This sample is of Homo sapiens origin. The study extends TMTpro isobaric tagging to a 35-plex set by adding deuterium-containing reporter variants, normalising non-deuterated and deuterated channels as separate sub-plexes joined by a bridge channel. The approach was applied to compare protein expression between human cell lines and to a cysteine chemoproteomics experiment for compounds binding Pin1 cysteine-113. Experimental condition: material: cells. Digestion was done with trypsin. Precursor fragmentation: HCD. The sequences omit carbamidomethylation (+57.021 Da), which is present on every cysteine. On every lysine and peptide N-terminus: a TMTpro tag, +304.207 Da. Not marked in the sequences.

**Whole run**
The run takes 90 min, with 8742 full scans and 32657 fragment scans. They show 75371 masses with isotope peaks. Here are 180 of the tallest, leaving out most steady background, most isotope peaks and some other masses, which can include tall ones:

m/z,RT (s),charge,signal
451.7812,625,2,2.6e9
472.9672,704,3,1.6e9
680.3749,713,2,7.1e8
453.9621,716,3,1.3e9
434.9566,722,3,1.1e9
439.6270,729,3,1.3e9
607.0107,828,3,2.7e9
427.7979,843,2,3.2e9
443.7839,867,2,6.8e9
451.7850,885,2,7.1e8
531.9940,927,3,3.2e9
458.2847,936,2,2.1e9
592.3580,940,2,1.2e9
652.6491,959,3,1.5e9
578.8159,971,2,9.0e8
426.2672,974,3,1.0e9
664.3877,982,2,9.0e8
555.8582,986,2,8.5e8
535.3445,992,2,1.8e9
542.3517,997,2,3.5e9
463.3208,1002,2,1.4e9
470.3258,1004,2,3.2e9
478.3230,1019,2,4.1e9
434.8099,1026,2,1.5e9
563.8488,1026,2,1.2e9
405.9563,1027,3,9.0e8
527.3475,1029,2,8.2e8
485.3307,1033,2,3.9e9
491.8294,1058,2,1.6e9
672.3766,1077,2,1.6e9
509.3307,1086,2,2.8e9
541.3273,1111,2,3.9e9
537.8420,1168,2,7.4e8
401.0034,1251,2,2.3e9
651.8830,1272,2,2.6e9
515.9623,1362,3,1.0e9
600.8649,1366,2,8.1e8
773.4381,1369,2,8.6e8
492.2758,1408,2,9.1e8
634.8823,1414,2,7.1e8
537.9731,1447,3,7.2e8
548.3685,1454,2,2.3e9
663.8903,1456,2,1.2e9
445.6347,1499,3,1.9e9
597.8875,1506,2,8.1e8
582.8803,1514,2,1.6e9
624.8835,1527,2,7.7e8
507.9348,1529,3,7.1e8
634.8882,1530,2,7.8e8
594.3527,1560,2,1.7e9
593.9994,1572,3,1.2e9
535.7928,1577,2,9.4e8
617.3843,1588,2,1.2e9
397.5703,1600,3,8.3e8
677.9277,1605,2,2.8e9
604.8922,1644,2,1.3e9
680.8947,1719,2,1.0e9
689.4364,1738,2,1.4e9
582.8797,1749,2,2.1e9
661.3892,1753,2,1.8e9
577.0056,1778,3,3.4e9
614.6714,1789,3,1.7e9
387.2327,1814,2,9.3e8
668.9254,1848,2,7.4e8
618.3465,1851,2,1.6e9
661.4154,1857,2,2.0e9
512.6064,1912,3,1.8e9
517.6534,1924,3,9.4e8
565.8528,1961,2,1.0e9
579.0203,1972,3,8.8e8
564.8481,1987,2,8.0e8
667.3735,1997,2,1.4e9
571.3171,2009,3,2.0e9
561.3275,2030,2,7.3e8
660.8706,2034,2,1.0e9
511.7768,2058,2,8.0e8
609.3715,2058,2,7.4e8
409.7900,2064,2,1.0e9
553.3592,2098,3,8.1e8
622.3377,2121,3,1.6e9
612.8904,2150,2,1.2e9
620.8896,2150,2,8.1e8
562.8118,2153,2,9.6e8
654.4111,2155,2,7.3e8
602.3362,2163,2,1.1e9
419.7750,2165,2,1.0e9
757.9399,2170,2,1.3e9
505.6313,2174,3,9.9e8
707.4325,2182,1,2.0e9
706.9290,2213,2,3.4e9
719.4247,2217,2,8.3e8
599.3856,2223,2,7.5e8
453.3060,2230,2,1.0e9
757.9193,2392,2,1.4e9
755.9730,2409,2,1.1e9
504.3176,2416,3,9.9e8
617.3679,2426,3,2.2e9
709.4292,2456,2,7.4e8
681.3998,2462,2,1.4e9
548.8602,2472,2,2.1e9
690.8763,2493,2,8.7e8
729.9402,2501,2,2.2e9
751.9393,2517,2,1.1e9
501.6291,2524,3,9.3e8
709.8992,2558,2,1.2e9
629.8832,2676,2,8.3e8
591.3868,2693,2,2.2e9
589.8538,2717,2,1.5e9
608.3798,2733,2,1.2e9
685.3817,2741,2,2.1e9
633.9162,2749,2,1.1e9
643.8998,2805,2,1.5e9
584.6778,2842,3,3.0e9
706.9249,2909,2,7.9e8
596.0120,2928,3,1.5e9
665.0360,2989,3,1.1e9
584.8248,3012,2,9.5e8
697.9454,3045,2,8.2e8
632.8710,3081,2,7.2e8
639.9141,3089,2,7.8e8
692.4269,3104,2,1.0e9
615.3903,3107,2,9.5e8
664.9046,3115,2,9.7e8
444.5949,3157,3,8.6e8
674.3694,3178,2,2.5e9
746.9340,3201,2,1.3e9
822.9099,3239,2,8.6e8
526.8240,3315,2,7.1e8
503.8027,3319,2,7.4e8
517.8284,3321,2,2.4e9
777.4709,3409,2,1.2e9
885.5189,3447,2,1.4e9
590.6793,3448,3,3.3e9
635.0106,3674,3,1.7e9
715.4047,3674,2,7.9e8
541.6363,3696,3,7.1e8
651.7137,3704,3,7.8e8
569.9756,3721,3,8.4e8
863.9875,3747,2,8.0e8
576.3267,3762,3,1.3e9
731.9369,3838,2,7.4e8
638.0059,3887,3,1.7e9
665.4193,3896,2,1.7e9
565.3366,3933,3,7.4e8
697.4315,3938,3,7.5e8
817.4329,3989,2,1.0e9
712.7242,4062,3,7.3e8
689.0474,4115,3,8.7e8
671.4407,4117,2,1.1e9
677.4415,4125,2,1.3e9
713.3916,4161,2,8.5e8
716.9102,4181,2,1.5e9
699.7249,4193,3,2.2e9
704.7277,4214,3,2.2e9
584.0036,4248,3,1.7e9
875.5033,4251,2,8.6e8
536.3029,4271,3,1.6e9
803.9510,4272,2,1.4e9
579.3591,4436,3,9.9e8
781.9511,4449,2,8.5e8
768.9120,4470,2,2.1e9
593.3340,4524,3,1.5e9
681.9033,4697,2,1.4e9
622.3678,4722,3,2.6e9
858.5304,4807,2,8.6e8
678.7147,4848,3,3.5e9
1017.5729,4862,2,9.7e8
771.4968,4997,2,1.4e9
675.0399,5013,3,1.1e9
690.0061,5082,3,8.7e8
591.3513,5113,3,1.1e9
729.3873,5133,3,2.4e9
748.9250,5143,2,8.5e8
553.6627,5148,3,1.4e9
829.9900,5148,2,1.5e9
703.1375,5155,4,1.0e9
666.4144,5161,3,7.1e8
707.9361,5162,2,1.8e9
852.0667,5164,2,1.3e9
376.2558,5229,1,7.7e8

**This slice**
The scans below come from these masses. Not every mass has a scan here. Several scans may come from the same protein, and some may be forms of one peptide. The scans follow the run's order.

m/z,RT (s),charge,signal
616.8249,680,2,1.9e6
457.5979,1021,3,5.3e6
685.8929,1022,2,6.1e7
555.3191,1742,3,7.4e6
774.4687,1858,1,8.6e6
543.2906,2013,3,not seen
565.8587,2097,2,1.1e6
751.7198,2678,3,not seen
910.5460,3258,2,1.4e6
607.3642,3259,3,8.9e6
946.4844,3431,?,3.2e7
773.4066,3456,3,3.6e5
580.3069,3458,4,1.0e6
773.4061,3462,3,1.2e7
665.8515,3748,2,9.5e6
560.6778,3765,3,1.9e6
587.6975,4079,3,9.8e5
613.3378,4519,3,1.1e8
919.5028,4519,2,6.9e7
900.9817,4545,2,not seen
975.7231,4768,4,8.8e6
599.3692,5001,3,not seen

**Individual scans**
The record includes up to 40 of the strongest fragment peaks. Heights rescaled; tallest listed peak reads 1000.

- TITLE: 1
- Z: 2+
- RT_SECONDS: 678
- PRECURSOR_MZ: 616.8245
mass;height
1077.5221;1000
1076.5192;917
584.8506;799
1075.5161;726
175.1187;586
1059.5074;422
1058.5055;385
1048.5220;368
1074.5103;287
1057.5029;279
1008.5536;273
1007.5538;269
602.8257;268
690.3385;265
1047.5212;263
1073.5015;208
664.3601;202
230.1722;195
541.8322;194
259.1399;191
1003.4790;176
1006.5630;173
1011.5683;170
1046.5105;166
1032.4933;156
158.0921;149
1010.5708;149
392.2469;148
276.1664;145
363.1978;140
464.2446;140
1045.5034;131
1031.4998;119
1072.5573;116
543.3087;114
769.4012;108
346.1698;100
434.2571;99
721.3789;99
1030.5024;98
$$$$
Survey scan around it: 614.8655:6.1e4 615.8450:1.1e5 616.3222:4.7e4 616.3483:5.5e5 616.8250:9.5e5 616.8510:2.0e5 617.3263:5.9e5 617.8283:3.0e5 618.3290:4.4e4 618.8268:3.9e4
Ions assigned: nothing assigned
Plausible peptides: unknown

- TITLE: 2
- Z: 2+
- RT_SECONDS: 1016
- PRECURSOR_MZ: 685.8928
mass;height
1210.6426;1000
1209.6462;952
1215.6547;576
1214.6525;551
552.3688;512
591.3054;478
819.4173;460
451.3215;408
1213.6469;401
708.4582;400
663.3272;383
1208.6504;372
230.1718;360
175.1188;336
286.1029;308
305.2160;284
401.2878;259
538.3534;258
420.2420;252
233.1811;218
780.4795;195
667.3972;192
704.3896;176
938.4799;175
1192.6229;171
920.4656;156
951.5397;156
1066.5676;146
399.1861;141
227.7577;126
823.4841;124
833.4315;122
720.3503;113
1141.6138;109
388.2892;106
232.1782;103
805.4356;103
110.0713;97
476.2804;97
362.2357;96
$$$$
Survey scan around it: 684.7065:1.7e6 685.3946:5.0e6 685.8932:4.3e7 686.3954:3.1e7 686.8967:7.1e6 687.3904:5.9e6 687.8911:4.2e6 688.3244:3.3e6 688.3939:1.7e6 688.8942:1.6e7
Ions assigned: 552.3688: y2, 591.3054: b3, 819.4173: b5, 451.3215: y1, 305.2160: intact tag, 780.4795: y4, 667.3972: y3, 704.3896: b4, 920.4656: b6, 476.2804: b2, 362.2357: b1
Plausible peptides:
  GNDLDTK (confidence 0.99)

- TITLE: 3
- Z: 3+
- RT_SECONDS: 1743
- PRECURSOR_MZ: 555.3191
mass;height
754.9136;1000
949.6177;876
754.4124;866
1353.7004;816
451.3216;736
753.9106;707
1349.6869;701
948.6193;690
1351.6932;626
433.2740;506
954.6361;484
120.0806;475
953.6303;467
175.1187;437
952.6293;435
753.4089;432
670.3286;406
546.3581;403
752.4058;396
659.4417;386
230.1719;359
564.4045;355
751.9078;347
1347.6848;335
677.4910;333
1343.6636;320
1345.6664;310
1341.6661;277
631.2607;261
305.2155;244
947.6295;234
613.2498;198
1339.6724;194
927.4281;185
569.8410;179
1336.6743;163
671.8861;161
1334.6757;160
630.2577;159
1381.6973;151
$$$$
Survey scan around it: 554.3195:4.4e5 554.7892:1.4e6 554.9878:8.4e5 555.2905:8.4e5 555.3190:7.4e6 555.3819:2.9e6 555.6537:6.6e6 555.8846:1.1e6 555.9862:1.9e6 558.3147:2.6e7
Ions assigned: 120.0806: imm F, 175.1187: y1, 670.3286: y6, 305.2155: intact tag, 927.4281: y8, 569.8410: b5++, 671.8861: b7++
Plausible peptides:
  KQESGFGFR (confidence 0.90)

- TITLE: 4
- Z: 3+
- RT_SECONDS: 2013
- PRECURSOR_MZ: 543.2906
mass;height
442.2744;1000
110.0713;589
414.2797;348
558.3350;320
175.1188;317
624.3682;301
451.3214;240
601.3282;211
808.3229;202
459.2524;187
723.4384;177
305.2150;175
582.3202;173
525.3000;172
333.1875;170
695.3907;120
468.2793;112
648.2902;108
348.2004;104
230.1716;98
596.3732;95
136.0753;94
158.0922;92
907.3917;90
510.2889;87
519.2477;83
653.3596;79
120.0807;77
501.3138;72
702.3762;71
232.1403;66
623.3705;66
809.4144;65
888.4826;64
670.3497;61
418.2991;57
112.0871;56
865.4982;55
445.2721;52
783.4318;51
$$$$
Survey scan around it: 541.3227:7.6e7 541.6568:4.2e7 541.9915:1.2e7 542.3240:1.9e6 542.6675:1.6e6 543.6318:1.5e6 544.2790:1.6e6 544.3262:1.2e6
Ions assigned: 175.1188: y1, 601.3282: y5, 305.2150: intact tag, 582.3202: b2, 468.2793: b1, 136.0753: imm Y, 158.0922: y1-NH3, 653.3596: b3, 702.3762: y6, 809.4144: b5-H2O, 888.4826: y8, 112.0871: imm R-NH3, 783.4318: y7-H2O
Plausible peptides:
  YNASSVTPESLR (confidence 0.99)

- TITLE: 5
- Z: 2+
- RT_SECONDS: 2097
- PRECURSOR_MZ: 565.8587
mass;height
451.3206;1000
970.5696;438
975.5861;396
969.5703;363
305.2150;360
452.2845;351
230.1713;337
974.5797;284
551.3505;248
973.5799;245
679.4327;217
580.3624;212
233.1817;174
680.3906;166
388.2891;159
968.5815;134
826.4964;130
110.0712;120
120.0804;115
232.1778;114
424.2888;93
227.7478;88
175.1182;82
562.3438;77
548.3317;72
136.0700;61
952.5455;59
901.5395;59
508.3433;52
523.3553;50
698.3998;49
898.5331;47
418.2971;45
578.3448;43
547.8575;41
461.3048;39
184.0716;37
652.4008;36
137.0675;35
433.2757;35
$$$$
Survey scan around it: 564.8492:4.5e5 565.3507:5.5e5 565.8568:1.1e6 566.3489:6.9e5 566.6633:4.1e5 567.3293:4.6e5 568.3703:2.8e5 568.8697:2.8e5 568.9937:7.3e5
Ions assigned: nothing assigned
Plausible peptides: no reliable match

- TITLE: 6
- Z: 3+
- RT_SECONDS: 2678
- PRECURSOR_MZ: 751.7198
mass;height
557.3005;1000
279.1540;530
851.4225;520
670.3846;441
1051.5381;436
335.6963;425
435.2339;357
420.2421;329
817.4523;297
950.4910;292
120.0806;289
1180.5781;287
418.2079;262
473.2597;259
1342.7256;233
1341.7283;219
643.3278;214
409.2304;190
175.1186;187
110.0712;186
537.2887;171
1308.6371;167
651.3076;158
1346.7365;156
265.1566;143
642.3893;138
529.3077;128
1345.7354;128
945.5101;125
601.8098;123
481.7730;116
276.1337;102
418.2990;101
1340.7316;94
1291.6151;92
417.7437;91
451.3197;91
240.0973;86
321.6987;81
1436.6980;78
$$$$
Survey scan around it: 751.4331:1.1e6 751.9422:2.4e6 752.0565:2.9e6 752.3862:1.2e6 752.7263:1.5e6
Ions assigned: 557.3005: b2, 279.1540: b2++, 851.4225: y7, 670.3846: b3, 1051.5381: y9, 335.6963: b3++, 435.2339: y3, 420.2421: b1, 817.4523: b4, 950.4910: y8, 120.0806: imm F, 1180.5781: y10, 418.2079: y3-NH3, 473.2597: b5++, 643.3278: b8-H2O++, 409.2304: b4++, 175.1186: y1, 110.0712: imm H, 537.2887: b6++, 1308.6371: y11, 651.3076: y5, 642.3893: a3, 529.3077: a2, 945.5101: b5, 601.8098: b7++, 276.1337: FQ internal, 1291.6151: y11-NH3, 1436.6980: y12
Plausible peptides:
  DHLFQQETVVTSEPYR (confidence 0.99)

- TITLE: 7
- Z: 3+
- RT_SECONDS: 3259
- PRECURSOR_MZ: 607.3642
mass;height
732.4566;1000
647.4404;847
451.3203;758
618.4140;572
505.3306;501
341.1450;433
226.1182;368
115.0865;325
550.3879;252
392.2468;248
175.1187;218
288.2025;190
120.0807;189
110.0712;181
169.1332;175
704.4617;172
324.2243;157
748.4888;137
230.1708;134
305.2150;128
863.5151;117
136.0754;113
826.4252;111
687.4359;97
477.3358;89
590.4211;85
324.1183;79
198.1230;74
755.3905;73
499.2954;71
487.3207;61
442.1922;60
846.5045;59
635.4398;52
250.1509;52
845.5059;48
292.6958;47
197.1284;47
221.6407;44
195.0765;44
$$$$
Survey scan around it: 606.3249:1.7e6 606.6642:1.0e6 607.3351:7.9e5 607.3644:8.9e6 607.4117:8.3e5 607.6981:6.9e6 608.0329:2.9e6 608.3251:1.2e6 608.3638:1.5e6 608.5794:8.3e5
Ions assigned: 732.4566: b4, 647.4404: y3, 451.3203: y1, 618.4140: b3, 505.3306: b2, 341.1450: PQD internal, 226.1182: PQ internal, 550.3879: y2, 392.2468: b1, 169.1332: PV-CO internal, 704.4617: a4, 324.2243: y3++, 748.4888: y4, 305.2150: intact tag, 863.5151: y5, 477.3358: a2, 590.4211: a3, 198.1230: PQ-CO internal, 487.3207: b2-H2O, 442.1922: PQDT internal, 845.5059: y5-H2O, 197.1284: PV internal
Plausible peptides:
  SLLNPQDTPVK (confidence 0.99)

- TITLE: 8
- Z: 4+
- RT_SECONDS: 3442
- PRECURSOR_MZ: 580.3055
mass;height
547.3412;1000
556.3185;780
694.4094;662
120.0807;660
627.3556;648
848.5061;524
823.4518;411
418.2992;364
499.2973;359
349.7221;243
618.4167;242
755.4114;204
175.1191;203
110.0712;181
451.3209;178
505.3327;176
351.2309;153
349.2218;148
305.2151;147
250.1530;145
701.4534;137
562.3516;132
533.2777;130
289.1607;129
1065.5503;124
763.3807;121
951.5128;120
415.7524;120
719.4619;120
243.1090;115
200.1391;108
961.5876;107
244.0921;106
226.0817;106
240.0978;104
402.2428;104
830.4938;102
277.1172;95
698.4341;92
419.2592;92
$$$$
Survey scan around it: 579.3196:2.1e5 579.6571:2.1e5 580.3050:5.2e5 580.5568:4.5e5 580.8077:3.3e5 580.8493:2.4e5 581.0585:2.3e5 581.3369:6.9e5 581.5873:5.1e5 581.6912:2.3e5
Ions assigned: 547.3412: b2, 556.3185: y5, 694.4094: b3, 120.0807: imm F, 627.3556: y6, 823.4518: b4, 418.2992: b1, 499.2973: y4, 755.4114: y7, 175.1191: y1, 305.2151: intact tag, 250.1530: y4++, 289.1607: y2, 1065.5503: b6, 951.5128: b5, 243.1090: QN internal, 244.0921: NE internal, 226.0817: NE-H2O internal, 402.2428: y3, 277.1172: EF internal
Plausible peptides:
  IEFEQNLAANEQAGPINR (confidence 0.99)

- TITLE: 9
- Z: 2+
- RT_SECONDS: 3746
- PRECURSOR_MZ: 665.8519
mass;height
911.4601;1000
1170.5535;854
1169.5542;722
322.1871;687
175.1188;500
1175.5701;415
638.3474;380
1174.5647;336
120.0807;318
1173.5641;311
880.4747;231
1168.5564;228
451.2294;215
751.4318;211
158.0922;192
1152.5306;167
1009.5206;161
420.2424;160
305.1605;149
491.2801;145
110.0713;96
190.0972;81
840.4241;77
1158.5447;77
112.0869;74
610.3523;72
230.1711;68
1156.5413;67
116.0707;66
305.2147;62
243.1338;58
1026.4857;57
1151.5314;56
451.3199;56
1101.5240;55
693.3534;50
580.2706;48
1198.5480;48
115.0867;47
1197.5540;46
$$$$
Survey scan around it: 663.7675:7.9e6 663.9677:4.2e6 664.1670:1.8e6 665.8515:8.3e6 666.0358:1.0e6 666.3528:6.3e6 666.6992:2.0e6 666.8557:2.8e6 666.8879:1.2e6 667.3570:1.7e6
Ions assigned: 911.4601: y7, 322.1871: y2, 175.1188: y1, 638.3474: b3, 120.0807: imm F, 880.4747: b5, 451.2294: y3, 751.4318: b4, 158.0922: y1-NH3, 1009.5206: b6, 420.2424: b1, 305.1605: y2-NH3, 491.2801: b2, 840.4241: y6, 112.0869: imm R-NH3, 610.3523: a3, 305.2147: intact tag, 243.1338: LE internal, 693.3534: y5, 580.2706: y4
Plausible peptides:
  DAFLEEFR (confidence 0.99)

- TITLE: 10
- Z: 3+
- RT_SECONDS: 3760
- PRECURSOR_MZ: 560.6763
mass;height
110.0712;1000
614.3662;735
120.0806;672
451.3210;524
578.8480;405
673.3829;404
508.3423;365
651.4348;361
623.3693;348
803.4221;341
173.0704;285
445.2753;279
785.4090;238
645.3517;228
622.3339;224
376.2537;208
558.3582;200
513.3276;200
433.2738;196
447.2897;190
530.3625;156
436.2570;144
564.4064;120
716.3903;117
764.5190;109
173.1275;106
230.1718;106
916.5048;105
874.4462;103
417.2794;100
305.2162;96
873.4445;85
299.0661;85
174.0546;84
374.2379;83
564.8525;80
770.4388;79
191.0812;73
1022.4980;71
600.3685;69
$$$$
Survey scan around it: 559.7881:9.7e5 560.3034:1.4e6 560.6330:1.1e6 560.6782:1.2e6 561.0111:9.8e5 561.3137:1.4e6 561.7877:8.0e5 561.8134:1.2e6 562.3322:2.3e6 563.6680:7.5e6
Ions assigned: 451.3210: y1, 651.4348: y3, 803.4221: b6, 785.4090: b6-H2O, 645.3517: b4, 376.2537: b1, 433.2738: b2, 564.4064: y2, 716.3903: b5, 764.5190: y4, 916.5048: b7, 305.2162: intact tag
Plausible peptides:
  AGPN(+0.98)ASIISLK (confidence 0.98)

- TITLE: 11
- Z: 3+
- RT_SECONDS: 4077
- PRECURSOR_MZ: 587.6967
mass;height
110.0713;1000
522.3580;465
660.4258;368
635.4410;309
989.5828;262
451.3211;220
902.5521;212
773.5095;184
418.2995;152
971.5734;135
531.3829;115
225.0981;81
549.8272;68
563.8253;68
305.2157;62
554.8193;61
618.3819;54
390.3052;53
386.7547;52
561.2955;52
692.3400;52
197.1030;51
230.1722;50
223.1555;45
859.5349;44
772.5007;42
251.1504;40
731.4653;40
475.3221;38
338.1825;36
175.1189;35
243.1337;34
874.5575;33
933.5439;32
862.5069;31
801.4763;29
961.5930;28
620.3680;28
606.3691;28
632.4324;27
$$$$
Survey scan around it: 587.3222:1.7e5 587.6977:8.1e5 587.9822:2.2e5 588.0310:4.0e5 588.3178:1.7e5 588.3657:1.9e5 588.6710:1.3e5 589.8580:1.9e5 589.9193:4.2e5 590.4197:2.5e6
Ions assigned: 110.0713: imm H, 522.3580: y2, 660.4258: b3, 635.4410: y3, 989.5828: b6, 451.3211: y1, 902.5521: b5, 773.5095: b4, 418.2995: b1, 971.5734: b6-H2O, 531.3829: b2, 225.0981: SH internal, 563.8253: b7++, 305.2157: intact tag, 554.8193: b7-H2O++, 390.3052: a1, 386.7547: y4++, 197.1030: SH-CO internal, 223.1555: HL-CO internal, 859.5349: y5, 772.5007: y4, 251.1504: HL internal, 338.1825: SHL internal, 243.1337: LE internal, 874.5575: a5, 961.5930: a6, 620.3680: b8++, 632.4324: a3
Plausible peptides:
  ILELESHLAK (confidence 0.99)

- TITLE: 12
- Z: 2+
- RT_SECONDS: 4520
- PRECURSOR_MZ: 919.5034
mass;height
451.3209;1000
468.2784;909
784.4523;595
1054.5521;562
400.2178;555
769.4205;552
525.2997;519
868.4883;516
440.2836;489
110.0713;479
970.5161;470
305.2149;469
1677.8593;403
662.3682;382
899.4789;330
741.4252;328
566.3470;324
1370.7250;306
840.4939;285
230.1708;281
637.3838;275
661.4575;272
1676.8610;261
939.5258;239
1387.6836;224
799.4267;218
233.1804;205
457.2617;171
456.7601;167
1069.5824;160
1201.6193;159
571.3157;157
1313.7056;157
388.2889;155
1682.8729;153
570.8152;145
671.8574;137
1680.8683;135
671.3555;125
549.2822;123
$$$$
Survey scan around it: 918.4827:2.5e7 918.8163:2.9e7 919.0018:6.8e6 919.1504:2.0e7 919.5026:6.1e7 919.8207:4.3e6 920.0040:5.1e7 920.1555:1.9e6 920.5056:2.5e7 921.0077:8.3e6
Ions assigned: 451.3209: y1, 468.2784: b1, 784.4523: y4, 1054.5521: b7, 769.4205: b4, 525.2997: b2, 868.4883: b5, 440.2836: a1, 970.5161: y6, 305.2149: intact tag, 899.4789: y5, 741.4252: a4, 566.3470: y2, 1370.7250: y10, 840.4939: a5, 637.3838: y3, 939.5258: b6, 1387.6836: b10, 1069.5824: y7, 1201.6193: b8, 1313.7056: y9
Plausible peptides:
  YGPFVADFADK (confidence 0.99)

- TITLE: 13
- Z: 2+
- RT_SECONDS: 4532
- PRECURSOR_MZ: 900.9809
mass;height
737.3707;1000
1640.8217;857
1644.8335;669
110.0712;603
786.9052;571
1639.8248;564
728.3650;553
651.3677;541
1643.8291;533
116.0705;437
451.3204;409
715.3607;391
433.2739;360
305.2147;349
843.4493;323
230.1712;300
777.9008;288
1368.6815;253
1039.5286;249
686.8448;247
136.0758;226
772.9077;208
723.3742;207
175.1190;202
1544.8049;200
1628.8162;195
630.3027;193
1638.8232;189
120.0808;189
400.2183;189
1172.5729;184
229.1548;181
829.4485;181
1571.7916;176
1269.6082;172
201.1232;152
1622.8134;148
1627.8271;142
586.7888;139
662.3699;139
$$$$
Ions assigned: 116.0705: y1, 433.2739: b1, 305.2147: intact tag, 1368.6815: y13, 1039.5286: y10, 1172.5729: b8, 229.1548: y2, 1269.6082: y12
Plausible peptides:
  QVTESVSDSITVLP and a sodium ion in place of a proton (+21.982 Da), position not fixed by the fragments (confidence 0.40)

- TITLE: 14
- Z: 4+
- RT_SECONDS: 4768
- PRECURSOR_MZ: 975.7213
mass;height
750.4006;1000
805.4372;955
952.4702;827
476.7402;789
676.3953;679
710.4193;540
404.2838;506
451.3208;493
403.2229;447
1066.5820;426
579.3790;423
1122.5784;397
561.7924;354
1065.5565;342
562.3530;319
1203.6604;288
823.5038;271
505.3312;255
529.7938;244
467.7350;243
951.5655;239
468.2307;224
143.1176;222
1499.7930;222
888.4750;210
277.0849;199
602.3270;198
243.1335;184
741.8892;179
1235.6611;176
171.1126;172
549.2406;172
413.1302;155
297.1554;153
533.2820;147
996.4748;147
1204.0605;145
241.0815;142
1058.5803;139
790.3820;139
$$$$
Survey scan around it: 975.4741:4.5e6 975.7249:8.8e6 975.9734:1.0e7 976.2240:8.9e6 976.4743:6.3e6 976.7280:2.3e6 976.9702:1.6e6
Ions assigned: 750.4006: y10++, 805.4372: b5, 952.4702: b6, 676.3953: b4, 710.4193: y3, 404.2838: b1, 451.3208: y1, 1066.5820: y6, 579.3790: y2, 1122.5784: b8, 1065.5565: b7, 562.3530: b3, 823.5038: y4, 505.3312: b2, 951.5655: y5, 143.1176: LG-CO internal, 1499.7930: y10, 888.4750: b6-CH4SO, 277.0849: EM(+15.99) internal, 602.3270: y7++, 243.1335: LE internal, 741.8892: y10-NH3++, 1235.6611: b9, 171.1126: LG internal, 549.2406: PAQHD internal, 297.1554: PAQ internal, 996.4748: y14++, 1058.5803: b8-CH4SO
Plausible peptides:
  VTGNEM(+15.99)LGLEEGDLEDDFDPAQHDQLMQK as its M+1 isotope (confidence 0.99)

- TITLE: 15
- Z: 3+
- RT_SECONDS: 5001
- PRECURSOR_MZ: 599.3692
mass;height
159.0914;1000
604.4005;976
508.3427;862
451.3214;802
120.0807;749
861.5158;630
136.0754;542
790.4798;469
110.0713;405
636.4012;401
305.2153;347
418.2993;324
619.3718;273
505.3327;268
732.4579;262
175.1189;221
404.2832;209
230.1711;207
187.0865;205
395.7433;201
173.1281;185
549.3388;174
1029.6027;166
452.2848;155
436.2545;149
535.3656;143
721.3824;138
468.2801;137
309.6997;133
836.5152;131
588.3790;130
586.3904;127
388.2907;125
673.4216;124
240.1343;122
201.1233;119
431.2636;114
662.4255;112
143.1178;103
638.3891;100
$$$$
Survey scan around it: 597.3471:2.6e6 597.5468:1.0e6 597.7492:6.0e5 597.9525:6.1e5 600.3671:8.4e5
Ions assigned: 159.0914: imm W, 604.4005: b3, 508.3427: y2, 451.3214: y1, 861.5158: b5, 790.4798: b4, 636.4012: y3, 305.2153: intact tag, 418.2993: b1, 619.3718: y3-NH3, 505.3327: b2, 732.4579: y4-NH3, 173.1281: SL-CO internal, 1029.6027: b7-H2O, 836.5152: y5, 586.3904: b3-H2O, 201.1233: SL internal, 431.2636: y9+++
Plausible peptides:
  LSVWAVSLQGK (confidence 0.99)

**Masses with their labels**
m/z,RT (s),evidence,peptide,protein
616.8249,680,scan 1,unassigned,-
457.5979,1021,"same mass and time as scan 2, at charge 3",GNDLDTK,LRBA
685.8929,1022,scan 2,GNDLDTK,LRBA
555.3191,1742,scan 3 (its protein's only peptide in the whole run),KQESGFGFR,MAGI3 (rests on one peptide)
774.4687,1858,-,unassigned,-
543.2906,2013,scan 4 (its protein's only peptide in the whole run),YNASSVTPESLR,ATP7A (rests on one peptide)
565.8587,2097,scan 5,unassigned,-
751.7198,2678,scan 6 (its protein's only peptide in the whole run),DHLFQQETVVTSEPYR,SPRED1 (rests on one peptide)
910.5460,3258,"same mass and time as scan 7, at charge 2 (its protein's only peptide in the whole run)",SLLNPQDTPVK,ZNF318 (rests on one peptide)
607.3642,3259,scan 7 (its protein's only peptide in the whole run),SLLNPQDTPVK,ZNF318 (rests on one peptide)
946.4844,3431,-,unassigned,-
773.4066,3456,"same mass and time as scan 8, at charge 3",IEFEQNLAANEQAGPINR,RNF40
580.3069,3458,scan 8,IEFEQNLAANEQAGPINR,RNF40
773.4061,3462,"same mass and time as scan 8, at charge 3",IEFEQNLAANEQAGPINR,RNF40
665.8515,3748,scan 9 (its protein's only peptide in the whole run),DAFLEEFR,FANCG (rests on one peptide)
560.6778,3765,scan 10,AGPN(+0.98)ASIISLK,NAT10
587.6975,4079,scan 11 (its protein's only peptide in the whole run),ILELESHLAK,TSC1 (rests on one peptide)
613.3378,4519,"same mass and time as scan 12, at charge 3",YGPFVADFADK,ATP5PB
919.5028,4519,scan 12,YGPFVADFADK,ATP5PB
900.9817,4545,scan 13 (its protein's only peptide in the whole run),"QVTESVSDSITVLP, carrying a sodium ion in place of a proton (+21.982 Da) at an undetermined site (only a guess)","CUTA, if the peptide is right (rests on one peptide)"
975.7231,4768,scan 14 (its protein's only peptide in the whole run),VTGNEM(+15.99)LGLEEGDLEDDFDPAQHDQLMQK as its M+1 isotope,KRI1 (rests on one peptide)
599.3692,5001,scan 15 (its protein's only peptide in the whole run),LSVWAVSLQGK,TECPR1 (rests on one peptide)